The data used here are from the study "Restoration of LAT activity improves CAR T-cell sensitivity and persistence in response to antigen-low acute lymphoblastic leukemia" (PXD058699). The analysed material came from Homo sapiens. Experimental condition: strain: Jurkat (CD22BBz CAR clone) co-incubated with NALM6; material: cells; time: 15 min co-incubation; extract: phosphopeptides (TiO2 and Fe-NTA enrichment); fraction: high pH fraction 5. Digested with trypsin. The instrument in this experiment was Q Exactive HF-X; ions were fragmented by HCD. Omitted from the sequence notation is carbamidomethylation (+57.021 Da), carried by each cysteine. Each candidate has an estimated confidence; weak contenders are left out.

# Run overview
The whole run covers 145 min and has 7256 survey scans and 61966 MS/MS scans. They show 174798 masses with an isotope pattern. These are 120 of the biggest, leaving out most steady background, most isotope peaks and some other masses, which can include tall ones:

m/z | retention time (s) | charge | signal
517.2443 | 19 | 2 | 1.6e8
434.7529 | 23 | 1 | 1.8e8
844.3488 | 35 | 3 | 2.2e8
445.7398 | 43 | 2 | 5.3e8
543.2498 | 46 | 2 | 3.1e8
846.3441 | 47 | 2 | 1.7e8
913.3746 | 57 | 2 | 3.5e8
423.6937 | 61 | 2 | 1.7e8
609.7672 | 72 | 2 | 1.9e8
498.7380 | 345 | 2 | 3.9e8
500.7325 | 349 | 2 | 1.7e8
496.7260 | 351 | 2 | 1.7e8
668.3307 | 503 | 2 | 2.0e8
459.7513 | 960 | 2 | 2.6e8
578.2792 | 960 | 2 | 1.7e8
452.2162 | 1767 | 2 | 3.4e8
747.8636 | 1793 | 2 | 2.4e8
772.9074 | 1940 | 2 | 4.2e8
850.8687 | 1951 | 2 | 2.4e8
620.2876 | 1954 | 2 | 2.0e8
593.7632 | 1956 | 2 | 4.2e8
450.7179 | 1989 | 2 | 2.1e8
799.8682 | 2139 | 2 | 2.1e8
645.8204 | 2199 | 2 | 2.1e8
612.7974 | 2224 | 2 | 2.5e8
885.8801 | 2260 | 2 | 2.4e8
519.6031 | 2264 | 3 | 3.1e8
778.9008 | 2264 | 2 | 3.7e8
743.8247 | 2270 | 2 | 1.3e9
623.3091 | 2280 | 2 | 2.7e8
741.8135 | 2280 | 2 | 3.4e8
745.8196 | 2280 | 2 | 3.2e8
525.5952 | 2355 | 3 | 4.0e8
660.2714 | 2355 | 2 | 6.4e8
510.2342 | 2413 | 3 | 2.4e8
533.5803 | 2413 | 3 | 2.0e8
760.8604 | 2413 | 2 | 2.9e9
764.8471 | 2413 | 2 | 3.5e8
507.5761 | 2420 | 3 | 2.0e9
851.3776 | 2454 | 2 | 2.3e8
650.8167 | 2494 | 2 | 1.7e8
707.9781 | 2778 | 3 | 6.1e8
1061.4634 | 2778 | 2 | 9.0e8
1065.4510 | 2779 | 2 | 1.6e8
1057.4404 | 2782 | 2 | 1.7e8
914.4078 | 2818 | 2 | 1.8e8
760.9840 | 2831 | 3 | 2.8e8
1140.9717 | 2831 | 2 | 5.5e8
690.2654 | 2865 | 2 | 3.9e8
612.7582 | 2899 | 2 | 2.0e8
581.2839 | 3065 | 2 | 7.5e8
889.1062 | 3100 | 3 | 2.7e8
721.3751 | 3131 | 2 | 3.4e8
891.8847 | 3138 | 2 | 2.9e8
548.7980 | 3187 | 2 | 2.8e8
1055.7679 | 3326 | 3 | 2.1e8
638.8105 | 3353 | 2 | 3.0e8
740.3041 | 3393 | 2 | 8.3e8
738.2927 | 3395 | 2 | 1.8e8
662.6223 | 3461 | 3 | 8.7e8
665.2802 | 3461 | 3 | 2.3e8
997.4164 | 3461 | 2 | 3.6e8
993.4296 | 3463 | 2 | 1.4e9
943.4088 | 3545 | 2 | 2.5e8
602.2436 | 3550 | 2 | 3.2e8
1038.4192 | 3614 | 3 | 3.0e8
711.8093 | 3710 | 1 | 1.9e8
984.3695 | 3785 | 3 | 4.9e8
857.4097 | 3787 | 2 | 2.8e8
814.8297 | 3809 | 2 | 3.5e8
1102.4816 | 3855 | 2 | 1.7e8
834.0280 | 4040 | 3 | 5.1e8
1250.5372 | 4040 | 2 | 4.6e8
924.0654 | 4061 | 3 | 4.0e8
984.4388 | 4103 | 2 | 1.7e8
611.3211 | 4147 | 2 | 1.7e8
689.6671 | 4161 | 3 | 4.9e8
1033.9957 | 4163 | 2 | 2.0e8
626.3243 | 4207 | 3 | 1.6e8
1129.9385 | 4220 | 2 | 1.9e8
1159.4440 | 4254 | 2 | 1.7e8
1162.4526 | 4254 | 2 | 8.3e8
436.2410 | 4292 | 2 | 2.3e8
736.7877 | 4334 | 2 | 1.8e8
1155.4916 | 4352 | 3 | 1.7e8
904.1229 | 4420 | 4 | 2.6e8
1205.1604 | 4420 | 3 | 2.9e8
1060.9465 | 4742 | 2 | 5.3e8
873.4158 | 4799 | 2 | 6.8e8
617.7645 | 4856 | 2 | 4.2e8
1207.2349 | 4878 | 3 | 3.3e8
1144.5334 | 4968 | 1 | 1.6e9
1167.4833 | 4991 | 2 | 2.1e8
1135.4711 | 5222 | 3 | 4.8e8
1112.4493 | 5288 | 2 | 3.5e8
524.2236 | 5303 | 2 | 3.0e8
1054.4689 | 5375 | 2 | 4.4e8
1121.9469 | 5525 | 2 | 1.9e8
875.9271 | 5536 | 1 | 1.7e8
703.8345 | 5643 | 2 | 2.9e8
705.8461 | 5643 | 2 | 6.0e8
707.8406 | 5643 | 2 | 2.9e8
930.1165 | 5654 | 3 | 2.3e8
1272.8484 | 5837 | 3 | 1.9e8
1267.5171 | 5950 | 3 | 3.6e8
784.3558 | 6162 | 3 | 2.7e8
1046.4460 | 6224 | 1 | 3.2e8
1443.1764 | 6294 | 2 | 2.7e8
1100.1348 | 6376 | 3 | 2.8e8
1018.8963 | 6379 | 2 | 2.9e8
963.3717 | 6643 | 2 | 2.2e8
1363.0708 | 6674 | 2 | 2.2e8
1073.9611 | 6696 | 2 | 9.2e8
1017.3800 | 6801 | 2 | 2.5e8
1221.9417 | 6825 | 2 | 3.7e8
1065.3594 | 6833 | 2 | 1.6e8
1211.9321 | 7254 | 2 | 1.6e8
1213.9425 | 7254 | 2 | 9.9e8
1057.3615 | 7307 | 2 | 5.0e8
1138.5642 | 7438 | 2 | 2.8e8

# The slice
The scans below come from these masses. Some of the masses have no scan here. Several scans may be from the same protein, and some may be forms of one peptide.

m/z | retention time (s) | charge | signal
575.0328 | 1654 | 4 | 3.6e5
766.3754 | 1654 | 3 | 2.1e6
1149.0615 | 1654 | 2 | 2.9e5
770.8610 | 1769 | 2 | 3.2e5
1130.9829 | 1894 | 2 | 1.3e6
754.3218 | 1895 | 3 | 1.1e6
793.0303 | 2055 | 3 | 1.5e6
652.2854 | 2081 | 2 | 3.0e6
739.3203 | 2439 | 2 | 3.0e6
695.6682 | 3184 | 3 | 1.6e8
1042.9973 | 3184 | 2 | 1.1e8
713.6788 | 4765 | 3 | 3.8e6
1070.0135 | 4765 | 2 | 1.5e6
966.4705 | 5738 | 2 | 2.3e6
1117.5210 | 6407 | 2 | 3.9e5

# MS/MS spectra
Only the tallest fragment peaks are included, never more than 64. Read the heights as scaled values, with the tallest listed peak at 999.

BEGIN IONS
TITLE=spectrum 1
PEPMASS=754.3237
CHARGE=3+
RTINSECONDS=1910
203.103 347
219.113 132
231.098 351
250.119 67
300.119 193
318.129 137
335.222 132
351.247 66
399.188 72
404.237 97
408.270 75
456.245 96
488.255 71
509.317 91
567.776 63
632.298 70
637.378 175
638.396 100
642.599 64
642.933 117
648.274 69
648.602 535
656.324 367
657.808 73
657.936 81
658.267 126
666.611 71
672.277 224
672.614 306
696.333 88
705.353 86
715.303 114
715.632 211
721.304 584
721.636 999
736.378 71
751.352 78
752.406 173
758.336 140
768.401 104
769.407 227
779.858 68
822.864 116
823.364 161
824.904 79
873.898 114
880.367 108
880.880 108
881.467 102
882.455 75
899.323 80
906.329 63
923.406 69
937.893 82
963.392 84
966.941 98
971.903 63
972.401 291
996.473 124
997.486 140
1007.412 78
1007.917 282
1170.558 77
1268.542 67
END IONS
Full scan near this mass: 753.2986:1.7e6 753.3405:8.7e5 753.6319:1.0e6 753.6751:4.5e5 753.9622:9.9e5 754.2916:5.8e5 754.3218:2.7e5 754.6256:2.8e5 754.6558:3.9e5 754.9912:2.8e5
Matches:
1. TESVTSGPM(ox)SPEGS(ph)PSK(+4)S(ph)PSK(+4) (confidence 0.70)
2. TESVTSGPM(ox)SPEGSPS(ph)K(+4)S(ph)PSK(+4) (confidence 0.20)
3. TESVTSGPM(ox)SPEGS(ph)PS(ph)K(+4)SPSK(+4) (confidence 0.05)
Localization is not certain.
Protein: Beta-adducin (ADD2, P35612)
Fragment matches for the leading candidate:
335.222,y3
1268.542,y11
231.098,b2
318.129,b3
880.367,b17^2+
1170.558,y11-H3PO4
751.352,y14-H3PO4^2+
779.858,y15-H3PO4^2+
823.364,y16-H3PO4^2+
873.898,y17-H3PO4^2+
966.941,y19-H3PO4^2+
1007.412,y19-NH3^2+
300.119,b3-H2O
399.188,b4-H2O
203.103,a2

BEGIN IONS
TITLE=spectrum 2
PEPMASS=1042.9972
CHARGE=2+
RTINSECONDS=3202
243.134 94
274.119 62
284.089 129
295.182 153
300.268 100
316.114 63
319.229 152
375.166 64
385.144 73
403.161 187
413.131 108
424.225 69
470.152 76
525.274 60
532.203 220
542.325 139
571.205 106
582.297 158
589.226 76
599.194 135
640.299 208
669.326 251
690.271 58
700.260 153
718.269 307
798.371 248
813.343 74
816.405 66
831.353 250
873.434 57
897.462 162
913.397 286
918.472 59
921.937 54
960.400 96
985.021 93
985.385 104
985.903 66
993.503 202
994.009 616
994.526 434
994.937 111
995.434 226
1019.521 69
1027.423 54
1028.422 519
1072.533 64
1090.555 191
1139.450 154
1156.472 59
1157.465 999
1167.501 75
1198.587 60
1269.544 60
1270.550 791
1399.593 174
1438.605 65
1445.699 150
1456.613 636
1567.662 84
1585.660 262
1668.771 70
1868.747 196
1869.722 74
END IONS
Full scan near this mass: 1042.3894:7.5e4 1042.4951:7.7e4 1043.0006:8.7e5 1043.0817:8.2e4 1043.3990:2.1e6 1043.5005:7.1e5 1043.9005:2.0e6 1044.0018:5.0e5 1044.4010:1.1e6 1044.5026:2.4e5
Matches:
1. LELDGEK(+4)ETAPEEPGS(ph)PAK(+4) (confidence 0.90)
Protein: Beta-adducin (ADD2, P35612)
Fragment matches:
319.229,y3
640.299,y6
995.434,y9
921.937,y17^2+
243.134,b2
918.472,b8
1019.521,b9
1090.555,b10
1445.699,b13
542.325,y6-H3PO4
897.462,y9-H3PO4
1198.587,y12-H3PO4
816.405,y16-H3PO4^2+
1072.533,b10-H2O
1668.771,b16-H3PO4
994.009,p-H3PO4^2+

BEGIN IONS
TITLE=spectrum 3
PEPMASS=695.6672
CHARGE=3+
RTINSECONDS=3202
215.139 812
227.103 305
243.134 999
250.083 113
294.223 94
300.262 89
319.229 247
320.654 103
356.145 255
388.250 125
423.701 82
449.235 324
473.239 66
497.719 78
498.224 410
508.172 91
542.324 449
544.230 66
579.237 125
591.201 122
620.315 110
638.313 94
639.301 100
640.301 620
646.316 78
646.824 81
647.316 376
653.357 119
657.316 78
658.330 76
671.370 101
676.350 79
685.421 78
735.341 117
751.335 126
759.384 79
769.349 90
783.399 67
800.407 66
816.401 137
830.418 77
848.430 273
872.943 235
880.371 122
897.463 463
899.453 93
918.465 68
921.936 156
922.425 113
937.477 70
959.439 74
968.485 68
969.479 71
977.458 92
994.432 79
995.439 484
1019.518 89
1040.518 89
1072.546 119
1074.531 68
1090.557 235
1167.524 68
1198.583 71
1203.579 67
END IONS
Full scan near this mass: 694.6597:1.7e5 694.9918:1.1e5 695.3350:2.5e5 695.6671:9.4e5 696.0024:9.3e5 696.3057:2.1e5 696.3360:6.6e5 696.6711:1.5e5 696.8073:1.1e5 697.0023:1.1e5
The same neutral mass as scan 2, at another charge and at about the same time. Recurring here: scan 2's b2, b8, b9, b10, y3, y6, y9 and y17^2+.
Matches:
1. LELDGEK(+4)ETAPEEPGS(ph)PAK(+4) (confidence 0.99)
Protein: Beta-adducin (ADD2, P35612)
Fragment matches:
319.229,y3
640.301,y6
320.654,y6^2+
769.349,y7
995.439,y9
498.224,y9^2+
1167.524,y11
921.936,y17^2+
243.134,b2
918.465,b8
1019.518,b9
1090.557,b10
388.250,y4-H3PO4
542.324,y6-H3PO4
671.370,y7-H3PO4
751.335,y7-H2O
800.407,y8-H3PO4
880.371,y8-H2O
897.463,y9-H3PO4
449.235,y9-H3PO4^2+
1198.583,y12-H3PO4
816.401,y16-H3PO4^2+
872.943,y17-H3PO4^2+
977.458,y18-H2O^2+
639.301,b6-H2O
1072.546,b10-H2O
215.139,a2
227.103,int. PE
356.145,int. PEE

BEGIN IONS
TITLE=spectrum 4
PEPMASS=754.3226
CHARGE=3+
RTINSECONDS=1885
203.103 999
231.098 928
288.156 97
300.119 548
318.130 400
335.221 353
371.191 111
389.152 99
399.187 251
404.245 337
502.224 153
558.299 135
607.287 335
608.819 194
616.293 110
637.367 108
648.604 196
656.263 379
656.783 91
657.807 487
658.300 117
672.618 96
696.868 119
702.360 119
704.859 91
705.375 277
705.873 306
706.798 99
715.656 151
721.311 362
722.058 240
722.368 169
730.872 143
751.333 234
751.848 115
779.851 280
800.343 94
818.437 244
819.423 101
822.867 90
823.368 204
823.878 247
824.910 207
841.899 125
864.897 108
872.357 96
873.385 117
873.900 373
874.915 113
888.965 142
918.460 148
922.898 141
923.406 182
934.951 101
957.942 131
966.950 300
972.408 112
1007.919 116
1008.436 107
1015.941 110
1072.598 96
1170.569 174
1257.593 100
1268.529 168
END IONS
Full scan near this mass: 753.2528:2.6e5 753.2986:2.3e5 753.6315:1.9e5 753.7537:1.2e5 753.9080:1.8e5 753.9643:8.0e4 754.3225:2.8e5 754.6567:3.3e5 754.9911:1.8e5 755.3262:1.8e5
Matches:
1. TESVTSGPM(ox)SPEGS(ph)PSK(+4)S(ph)PSK(+4) (confidence 0.95)
Protein: Beta-adducin (ADD2, P35612)
Fragment matches:
335.221,y3
502.224,y4
818.437,y7
1268.529,y11
800.343,y14^2+
872.357,y16^2+
922.898,y17^2+
972.408,y18^2+
1015.941,y19^2+
231.098,b2
318.130,b3
404.245,y4-H3PO4
1170.569,y11-H3PO4
1257.593,y12-H3PO4
751.333,y14-H3PO4^2+
779.851,y15-H3PO4^2+
823.368,y16-H3PO4^2+
873.900,y17-H3PO4^2+
966.950,y19-H3PO4^2+
300.119,b3-H2O
399.187,b4-H2O
203.103,a2
288.156,int. SVT
389.152,int. SGPM(ox)
923.406,y17^2+ iso1

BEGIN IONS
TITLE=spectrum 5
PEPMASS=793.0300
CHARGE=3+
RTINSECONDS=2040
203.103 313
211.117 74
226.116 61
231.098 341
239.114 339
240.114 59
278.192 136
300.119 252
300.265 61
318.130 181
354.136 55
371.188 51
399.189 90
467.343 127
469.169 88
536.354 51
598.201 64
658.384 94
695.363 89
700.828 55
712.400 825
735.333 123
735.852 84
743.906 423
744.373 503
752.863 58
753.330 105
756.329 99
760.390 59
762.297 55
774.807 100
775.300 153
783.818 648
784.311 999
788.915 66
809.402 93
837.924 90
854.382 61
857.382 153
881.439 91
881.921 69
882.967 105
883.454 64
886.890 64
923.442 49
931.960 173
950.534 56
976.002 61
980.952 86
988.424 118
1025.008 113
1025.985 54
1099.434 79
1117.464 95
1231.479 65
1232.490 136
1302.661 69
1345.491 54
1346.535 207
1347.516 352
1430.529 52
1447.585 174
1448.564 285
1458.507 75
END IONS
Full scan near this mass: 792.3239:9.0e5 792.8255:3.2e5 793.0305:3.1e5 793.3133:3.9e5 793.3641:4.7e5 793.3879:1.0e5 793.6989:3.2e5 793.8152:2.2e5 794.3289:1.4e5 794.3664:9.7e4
Relative to scan 4, this peptide measures about 116.12 Da heavier. Recurring here: that scan's b2 and b3. Shifted by that mass, divided by the ion's charge: that scan's y17^2+ to 980.952 (y18^2+ here).
Matches:
1. TESVTSGPMSPEGS(ph)PSK(+4)S(ph)PSK(+4)K(+4) (confidence 0.75)
2. TESVTSGPMSPEGSPS(ph)K(+4)S(ph)PSK(+4)K(+4) (confidence 0.10)
3. TESVTSGPMS(ph)PEGSPSK(+4)S(ph)PSK(+4)K(+4) (confidence 0.05)
4. TESVTSGPMSPEGS(ph)PS(ph)K(+4)SPSK(+4)K(+4) (confidence 0.05)
Localization is not certain.
Protein: Beta-adducin (ADD2, P35612)
Fragment matches for the leading candidate:
467.343,y4
950.534,y8
700.828,y12^2+
886.890,y16^2+
980.952,y18^2+
231.098,b2
318.130,b3
536.354,y5-H3PO4
1302.661,y12-H3PO4
695.363,y13-H3PO4^2+
735.333,y13-H2O^2+
809.402,y15-H3PO4^2+
837.924,y16-H3PO4^2+
881.439,y17-H3PO4^2+
931.960,y18-H3PO4^2+
1025.008,y20-H3PO4^2+
300.119,b3-H2O
399.189,b4-H2O
203.103,a2

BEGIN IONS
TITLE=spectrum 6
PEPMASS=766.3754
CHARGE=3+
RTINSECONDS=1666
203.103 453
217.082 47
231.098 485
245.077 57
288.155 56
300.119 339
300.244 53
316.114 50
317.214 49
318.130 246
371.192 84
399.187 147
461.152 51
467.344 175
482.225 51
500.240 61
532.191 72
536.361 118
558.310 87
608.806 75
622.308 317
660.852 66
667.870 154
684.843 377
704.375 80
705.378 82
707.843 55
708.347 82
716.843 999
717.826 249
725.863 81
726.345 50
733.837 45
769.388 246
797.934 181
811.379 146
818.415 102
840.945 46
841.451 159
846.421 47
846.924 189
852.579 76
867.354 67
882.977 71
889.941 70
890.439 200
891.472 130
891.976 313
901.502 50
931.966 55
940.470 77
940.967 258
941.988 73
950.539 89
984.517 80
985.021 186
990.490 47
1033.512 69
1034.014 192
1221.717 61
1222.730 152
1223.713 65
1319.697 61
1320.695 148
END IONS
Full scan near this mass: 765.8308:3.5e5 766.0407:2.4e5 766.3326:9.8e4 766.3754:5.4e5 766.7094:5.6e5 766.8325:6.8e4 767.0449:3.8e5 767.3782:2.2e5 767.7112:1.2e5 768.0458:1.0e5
Compared with scan 4, this peptide measures about 36.16 Da heavier. The peaks in common include that scan's b2 and b3. Moved by the same mass, divided by the ion's charge: that scan's y14^2+ to 818.415 (y15^2+ here), y16^2+ to 890.439 (y17^2+ here), y17^2+ to 940.967 (y18^2+ here), y18^2+ to 990.490 (y19^2+ here), y19^2+ to 1034.014 (y20^2+ here).
Matches:
1. TESVTSGPMSPEGSPSK(+4)S(ph)PSK(+4)K(+4) (confidence 0.95)
Protein: Beta-adducin (ADD2, P35612)
Fragment matches:
467.344,y4
950.539,y8
1320.695,y12
660.852,y12^2+
818.415,y15^2+
846.924,y16^2+
890.439,y17^2+
940.967,y18^2+
990.490,y19^2+
1034.014,y20^2+
231.098,b2
318.130,b3
536.361,y5-H3PO4
1222.730,y12-H3PO4
797.934,y16-H3PO4^2+
841.451,y17-H3PO4^2+
891.976,y18-H3PO4^2+
931.966,y18-H2O^2+
985.021,y20-H3PO4^2+
300.119,b3-H2O
399.187,b4-H2O
500.240,b5-H2O
203.103,a2
217.082,int. ES
288.155,int. SVT
317.214,int. PSK(+4)

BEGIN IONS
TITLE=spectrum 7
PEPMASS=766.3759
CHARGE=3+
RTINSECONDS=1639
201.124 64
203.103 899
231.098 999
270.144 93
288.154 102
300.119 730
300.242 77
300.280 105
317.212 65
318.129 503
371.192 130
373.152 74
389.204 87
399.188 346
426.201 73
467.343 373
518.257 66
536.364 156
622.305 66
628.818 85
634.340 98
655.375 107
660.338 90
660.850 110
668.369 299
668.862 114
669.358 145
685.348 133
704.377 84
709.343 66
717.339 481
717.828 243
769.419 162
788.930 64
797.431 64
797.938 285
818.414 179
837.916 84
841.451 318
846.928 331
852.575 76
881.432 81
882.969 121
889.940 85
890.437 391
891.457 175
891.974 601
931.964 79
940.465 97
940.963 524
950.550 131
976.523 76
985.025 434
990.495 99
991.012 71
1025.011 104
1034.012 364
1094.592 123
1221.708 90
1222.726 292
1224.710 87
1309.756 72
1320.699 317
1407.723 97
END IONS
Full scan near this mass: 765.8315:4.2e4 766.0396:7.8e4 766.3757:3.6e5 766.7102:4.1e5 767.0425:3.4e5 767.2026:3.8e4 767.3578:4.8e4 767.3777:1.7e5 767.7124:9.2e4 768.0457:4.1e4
The same precursor as scan 6 and at about the same time. Recurring here: that scan's y12, y12^2+, y15^2+, y16^2+, y17^2+, y18^2+, y19^2+ and y20^2+.
Matches:
1. TESVTSGPMSPEGSPSK(+4)S(ph)PSK(+4)K(+4) (confidence 0.98)
Protein: Beta-adducin (ADD2, P35612)
Fragment matches:
467.343,y4
634.340,y5
950.550,y8
1094.592,y10
1320.699,y12
660.850,y12^2+
1407.723,y13
818.414,y15^2+
846.928,y16^2+
890.437,y17^2+
940.963,y18^2+
990.495,y19^2+
1034.012,y20^2+
231.098,b2
318.129,b3
536.364,y5-H3PO4
852.575,y8-H3PO4
1222.726,y12-H3PO4
1309.756,y13-H3PO4
655.375,y13-H3PO4^2+
769.419,y15-H3PO4^2+
797.938,y16-H3PO4^2+
837.916,y16-H2O^2+
841.451,y17-H3PO4^2+
881.432,y17-H2O^2+
891.974,y18-H3PO4^2+
931.964,y18-H2O^2+
985.025,y20-H3PO4^2+
300.119,b3-H2O
399.188,b4-H2O
1025.011,b21-H3PO4^2+
203.103,a2
201.124,int. VT
270.144,int. SVT-H2O
288.154,int. SVT
317.212,int. PSK(+4)
373.152,int. SGPM

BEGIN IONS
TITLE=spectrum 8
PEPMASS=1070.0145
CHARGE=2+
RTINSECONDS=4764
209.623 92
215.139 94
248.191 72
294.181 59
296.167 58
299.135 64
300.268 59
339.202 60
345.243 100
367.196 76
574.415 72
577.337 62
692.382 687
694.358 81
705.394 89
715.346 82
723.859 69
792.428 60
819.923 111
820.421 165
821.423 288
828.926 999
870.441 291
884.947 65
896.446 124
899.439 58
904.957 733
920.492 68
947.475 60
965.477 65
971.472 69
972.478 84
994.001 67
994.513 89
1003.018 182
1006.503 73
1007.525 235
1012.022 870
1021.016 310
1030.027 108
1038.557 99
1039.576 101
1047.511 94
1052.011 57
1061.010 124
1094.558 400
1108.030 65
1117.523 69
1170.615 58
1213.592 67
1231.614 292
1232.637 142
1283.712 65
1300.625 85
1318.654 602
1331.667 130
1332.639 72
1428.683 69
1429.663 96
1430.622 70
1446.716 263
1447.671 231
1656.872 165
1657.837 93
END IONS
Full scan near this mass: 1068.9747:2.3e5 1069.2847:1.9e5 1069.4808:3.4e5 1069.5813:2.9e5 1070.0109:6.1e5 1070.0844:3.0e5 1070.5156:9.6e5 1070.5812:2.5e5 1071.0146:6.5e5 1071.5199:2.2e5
Matches:
1. LTST(ph)PLQSHSSVEPWLDR(+6) (confidence 0.95)
Protein: Disco-interacting protein 2 homolog A (DIP2A, Q14689)
Fragment matches:
296.167,y2
692.382,y5
821.423,y6
920.492,y7
1007.525,y8
1094.558,y9
1231.614,y10
1318.654,y11
1446.716,y12
723.859,y12^2+
828.926,y14^2+
215.139,b2
1213.592,y10-H2O
1300.625,y11-H2O
1428.683,y12-H2O
715.346,y12-NH3^2+
819.923,y14-H2O^2+
820.421,y14-NH3^2+
870.441,y15-H3PO4^2+
1430.622,b13-NH3
1021.016,p-H3PO4^2+
1061.010,p-H2O^2+
339.202,int. PLQ

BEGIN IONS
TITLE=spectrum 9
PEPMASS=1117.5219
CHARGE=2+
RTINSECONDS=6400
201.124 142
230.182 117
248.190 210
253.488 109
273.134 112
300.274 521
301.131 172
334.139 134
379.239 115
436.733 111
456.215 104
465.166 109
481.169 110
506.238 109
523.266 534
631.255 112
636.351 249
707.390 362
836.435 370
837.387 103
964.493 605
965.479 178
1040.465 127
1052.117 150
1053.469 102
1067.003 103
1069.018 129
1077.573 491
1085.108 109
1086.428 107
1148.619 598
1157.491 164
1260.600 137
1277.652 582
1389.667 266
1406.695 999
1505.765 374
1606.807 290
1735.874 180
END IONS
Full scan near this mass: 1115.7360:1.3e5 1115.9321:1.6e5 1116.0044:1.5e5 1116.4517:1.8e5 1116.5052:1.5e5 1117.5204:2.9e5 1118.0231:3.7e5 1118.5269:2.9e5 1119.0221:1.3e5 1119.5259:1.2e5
Matches:
1. YSTM(ox)ETVEEALQEAINNNR(+6) (confidence 0.99)
Protein: E3 ISG15--protein ligase HERC5 (HERC5, Q9UII4)
Fragment matches:
523.266,y4
636.351,y5
707.390,y6
836.435,y7
964.493,y8
1077.573,y9
1148.619,y10
1277.652,y11
1406.695,y12
1505.765,y13
1606.807,y14
1735.874,y15
1086.428,b9
506.238,y4-NH3
1389.667,y12-NH3
334.139,b3-H2O
481.169,b4-H2O
201.124,int. TV
465.166,int. STM(ox)E

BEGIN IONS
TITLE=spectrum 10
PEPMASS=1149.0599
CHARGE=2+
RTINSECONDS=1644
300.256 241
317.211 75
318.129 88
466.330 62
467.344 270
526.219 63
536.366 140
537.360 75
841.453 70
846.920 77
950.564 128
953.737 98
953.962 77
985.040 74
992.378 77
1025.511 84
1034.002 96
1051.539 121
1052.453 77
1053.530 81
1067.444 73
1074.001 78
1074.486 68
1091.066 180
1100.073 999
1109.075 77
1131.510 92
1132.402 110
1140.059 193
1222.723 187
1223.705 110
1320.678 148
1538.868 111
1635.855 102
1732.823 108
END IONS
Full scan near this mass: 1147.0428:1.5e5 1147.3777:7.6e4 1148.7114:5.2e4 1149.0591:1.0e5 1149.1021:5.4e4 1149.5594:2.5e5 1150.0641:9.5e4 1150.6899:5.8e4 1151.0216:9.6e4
The same neutral mass as scan 7, at another charge and at about the same time. The peaks in common include that scan's b3, y4, y8, y12, y16^2+ and y20^2+.
Matches:
1. TESVTSGPMSPEGSPSK(+4)S(ph)PSK(+4)K(+4) (confidence 0.80)
Protein: Beta-adducin (ADD2, P35612), if the peptide is right
Fragment matches:
467.344,y4
950.564,y8
1320.678,y12
846.920,y16^2+
1034.002,y20^2+
318.129,b3
1074.486,b11
1074.001,b21^2+
536.366,y5-H3PO4
1222.723,y12-H3PO4
841.453,y17-H3PO4^2+
985.040,y20-H3PO4^2+
1025.511,y20-NH3^2+
1732.823,b18-H3PO4
1100.073,p-H3PO4^2+
1140.059,p-H2O^2+
317.211,int. PSK(+4)

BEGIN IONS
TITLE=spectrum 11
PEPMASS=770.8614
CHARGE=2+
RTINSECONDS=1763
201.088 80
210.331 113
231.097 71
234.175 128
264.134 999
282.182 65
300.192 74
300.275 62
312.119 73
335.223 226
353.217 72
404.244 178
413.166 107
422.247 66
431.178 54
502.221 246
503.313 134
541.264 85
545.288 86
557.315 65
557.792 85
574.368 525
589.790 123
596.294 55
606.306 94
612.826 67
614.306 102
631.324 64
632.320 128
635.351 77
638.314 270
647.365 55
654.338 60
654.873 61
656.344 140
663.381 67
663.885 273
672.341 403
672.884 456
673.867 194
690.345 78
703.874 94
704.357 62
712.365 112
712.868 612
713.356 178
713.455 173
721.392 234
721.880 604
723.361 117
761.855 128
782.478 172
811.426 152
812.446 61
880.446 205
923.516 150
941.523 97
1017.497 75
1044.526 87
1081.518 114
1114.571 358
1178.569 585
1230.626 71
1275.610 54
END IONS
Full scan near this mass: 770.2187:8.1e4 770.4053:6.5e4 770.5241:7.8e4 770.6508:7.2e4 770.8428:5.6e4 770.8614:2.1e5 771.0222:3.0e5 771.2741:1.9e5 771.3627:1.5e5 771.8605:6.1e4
Matches:
1. EAETK(+4)S(ph)PLVS(ph)PSK(+4) (confidence 0.90)
2. EAETK(+4)S(ph)PLVSPS(ph)K(+4) (confidence 0.10)
Localization is not certain.
Protein: Beta-adducin (ADD2, P35612)
Fragment matches for the leading candidate:
335.223,y3
502.221,y4
811.426,y7
606.306,y10^2+
201.088,b2
431.178,b4
404.244,y4-H3PO4
503.313,y5-H3PO4
713.455,y7-H3PO4
880.446,y8-H3PO4
557.315,y10-H3PO4^2+
312.119,b3-H2O
413.166,b4-H2O
545.288,b5-H2O
632.320,b6-H3PO4
941.523,b9-H3PO4
721.880,p-H3PO4^2+
761.855,p-H2O^2+

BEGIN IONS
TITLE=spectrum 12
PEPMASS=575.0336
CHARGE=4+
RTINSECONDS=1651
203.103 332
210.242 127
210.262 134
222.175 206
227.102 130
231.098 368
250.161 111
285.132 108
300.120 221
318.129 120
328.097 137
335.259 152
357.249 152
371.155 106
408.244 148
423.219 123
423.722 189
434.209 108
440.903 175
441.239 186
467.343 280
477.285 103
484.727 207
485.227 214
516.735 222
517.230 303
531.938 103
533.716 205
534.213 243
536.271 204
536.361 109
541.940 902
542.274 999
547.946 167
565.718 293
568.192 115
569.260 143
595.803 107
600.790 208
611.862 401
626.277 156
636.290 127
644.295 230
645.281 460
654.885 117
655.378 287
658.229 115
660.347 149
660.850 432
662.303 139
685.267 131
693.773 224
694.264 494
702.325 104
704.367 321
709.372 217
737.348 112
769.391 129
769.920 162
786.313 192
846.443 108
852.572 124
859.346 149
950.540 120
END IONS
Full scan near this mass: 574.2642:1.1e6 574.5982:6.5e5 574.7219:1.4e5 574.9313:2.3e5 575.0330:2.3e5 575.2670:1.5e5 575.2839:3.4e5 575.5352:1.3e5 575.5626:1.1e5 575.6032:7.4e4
The same neutral mass as scan 7, at another charge and at about the same time. Shared peaks include scan 7's b2, b3, y4, y8 and y12^2+.
Matches:
1. TESVTSGPMSPEGSPSK(+4)S(ph)PSK(+4)K(+4) (confidence 0.80)
2. TESVTSGPMSPEGSPS(ph)K(+4)SPSK(+4)K(+4) (confidence 0.05)
Localization is not certain.
Protein: Beta-adducin (ADD2, P35612)
Fragment matches for the leading candidate:
467.343,y4
950.540,y8
660.850,y12^2+
440.903,y12^3+
704.367,y13^2+
231.098,b2
318.129,b3
662.303,b7
536.361,y5-H3PO4
852.572,y8-H3PO4
611.862,y12-H3PO4^2+
655.378,y13-H3PO4^2+
300.120,b3-H2O
644.295,b7-H2O
203.103,a2
371.155,int. SPEG
441.239,y12^3+ iso1

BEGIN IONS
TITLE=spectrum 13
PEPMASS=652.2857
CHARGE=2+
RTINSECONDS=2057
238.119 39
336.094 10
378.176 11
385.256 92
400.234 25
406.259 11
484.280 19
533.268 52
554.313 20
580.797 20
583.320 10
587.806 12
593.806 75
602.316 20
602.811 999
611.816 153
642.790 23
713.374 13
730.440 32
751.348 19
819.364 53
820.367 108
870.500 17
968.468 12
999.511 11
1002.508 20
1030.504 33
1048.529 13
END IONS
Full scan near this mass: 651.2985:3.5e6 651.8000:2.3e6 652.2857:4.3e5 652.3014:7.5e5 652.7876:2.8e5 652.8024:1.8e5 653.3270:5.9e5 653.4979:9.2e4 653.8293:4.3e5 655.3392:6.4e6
Matches:
1. S(ph)APAS(ph)PVQSPAK(+4) (confidence 0.90)
Protein: Beta-adducin (ADD2, P35612)
Fragment matches:
406.259,y4
730.440,y7
968.468,y9
533.268,y10^2+
336.094,b3
400.234,y8-H3PO4^2+
870.500,y9-H3PO4
484.280,y10-H3PO4^2+
238.119,b3-H3PO4

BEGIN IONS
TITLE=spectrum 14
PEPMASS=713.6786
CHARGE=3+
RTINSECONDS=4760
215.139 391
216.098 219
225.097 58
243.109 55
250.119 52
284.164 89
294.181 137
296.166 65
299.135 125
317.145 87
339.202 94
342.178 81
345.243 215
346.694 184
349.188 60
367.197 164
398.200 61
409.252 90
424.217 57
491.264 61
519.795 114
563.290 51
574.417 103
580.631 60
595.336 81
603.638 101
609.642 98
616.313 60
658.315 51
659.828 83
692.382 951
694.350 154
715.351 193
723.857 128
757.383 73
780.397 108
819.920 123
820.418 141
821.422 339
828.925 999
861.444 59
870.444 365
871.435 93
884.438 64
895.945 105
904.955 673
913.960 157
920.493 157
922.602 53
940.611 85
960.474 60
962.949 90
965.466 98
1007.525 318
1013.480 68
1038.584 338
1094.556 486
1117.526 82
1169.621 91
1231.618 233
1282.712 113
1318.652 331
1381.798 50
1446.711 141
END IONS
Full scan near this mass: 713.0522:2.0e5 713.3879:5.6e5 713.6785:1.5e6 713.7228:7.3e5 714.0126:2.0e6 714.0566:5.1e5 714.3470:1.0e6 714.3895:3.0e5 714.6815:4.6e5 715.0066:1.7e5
The same neutral mass as scan 8, at another charge and at about the same time. The peaks in common include scan 8's y7, y8, y9, y10, y11, y12, y12^2+ and y14^2+.
Matches:
1. LTST(ph)PLQSHSSVEPWLDR(+6) (confidence 0.95)
Protein: Disco-interacting protein 2 homolog A (DIP2A, Q14689)
Fragment matches:
296.166,y2
409.252,y3
595.336,y4
692.382,y5
346.694,y5^2+
821.422,y6
920.493,y7
1007.525,y8
1094.556,y9
1231.618,y10
616.313,y10^2+
1318.652,y11
659.828,y11^2+
1446.711,y12
723.857,y12^2+
780.397,y13^2+
828.925,y14^2+
962.949,y16^2+
1013.480,y17^2+
215.139,b2
715.351,y12-NH3^2+
819.920,y14-H2O^2+
820.418,y14-NH3^2+
870.444,y15-H3PO4^2+
913.960,y16-H3PO4^2+
284.164,b3-H2O
216.098,int. QS
225.097,int. SH
339.202,int. PLQ
563.290,int. PLQSH

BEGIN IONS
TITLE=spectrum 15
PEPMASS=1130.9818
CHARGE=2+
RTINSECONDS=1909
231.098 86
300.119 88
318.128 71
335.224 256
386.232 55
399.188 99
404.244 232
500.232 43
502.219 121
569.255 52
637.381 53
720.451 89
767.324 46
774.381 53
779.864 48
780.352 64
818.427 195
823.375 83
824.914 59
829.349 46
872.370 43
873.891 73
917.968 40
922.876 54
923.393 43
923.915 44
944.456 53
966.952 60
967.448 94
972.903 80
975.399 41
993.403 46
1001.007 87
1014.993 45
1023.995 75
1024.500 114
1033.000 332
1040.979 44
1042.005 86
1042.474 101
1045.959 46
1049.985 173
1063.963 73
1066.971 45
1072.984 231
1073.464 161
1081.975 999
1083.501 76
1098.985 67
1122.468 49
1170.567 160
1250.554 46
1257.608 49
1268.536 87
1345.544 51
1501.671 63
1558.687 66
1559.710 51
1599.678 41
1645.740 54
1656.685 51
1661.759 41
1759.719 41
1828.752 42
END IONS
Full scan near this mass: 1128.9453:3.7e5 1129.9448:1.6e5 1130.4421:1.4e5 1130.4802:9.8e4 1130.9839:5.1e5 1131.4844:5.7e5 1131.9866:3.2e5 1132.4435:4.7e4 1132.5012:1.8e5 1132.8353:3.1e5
Same neutral mass as scan 4, in a different charge state and at about the same time. Shared peaks include scan 4's b2, b3, y3, y4, y7, y11 and y16^2+.
Matches:
1. TESVTSGPM(ox)SPEGS(ph)PSK(+4)S(ph)PSK(+4) (confidence 0.99)
Protein: Beta-adducin (ADD2, P35612)
Fragment matches:
335.224,y3
502.219,y4
818.427,y7
1268.536,y11
1599.678,y14
1656.685,y15
872.370,y16^2+
922.876,y17^2+
231.098,b2
318.128,b3
993.403,b10
1759.719,b17
404.244,y4-H3PO4
720.451,y7-H3PO4
944.456,y9-H3PO4
1170.567,y11-H3PO4
1250.554,y11-H2O
1257.608,y12-H3PO4
1501.671,y14-H3PO4
1558.687,y15-H3PO4
779.864,y15-H3PO4^2+
1645.740,y16-H3PO4
823.375,y16-H3PO4^2+
873.891,y17-H3PO4^2+
966.952,y19-H3PO4^2+
300.119,b3-H2O
399.188,b4-H2O
500.232,b5-H2O
975.399,b10-H2O
1345.544,b14-H3PO4
1661.759,b17-H3PO4
1828.752,b18-H3PO4
1081.975,p-H3PO4^2+
1098.985,p-CH4SO^2+
1122.468,p-NH3^2+
967.448,y19-H3PO4^2+ iso1

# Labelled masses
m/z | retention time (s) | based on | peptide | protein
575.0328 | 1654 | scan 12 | TESVTSGPMSPEGSPSK(+4)S(ph)PSK(+4)K(+4) (site uncertain) | ADD2
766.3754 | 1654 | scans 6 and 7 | TESVTSGPMSPEGSPSK(+4)S(ph)PSK(+4)K(+4) | ADD2
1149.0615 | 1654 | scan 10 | TESVTSGPMSPEGSPSK(+4)S(ph)PSK(+4)K(+4) (uncertain) | ADD2, if the peptide is right
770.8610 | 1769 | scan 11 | EAETK(+4)S(ph)PLVS(ph)PSK(+4) (site uncertain) | ADD2
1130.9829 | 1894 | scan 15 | TESVTSGPM(ox)SPEGS(ph)PSK(+4)S(ph)PSK(+4) | ADD2
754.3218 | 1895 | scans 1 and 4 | TESVTSGPM(ox)SPEGS(ph)PSK(+4)S(ph)PSK(+4) | ADD2
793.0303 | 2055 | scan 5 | TESVTSGPMSPEGS(ph)PSK(+4)S(ph)PSK(+4)K(+4) (site uncertain) | ADD2
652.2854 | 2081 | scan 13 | S(ph)APAS(ph)PVQSPAK(+4) | ADD2
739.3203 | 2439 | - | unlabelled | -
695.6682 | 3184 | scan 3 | LELDGEK(+4)ETAPEEPGS(ph)PAK(+4) | ADD2
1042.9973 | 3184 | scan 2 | LELDGEK(+4)ETAPEEPGS(ph)PAK(+4) | ADD2
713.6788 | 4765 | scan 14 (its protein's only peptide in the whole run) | LTST(ph)PLQSHSSVEPWLDR(+6) | DIP2A (rests on one peptide)
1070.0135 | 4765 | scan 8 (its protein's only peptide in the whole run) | LTST(ph)PLQSHSSVEPWLDR(+6) | DIP2A (rests on one peptide)
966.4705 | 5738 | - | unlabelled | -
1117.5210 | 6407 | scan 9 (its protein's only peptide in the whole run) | YSTM(ox)ETVEEALQEAINNNR(+6) | HERC5 (rests on one peptide)

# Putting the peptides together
- Scans 1, 2, 3, 4, 5, 6, 7, 11, 12, 13 and 15: 5 peptides of Beta-adducin (ADD2, P35612). These scans cover residues 577-620 and 684-705 of its 726 residues. Scan 10 may belong here too.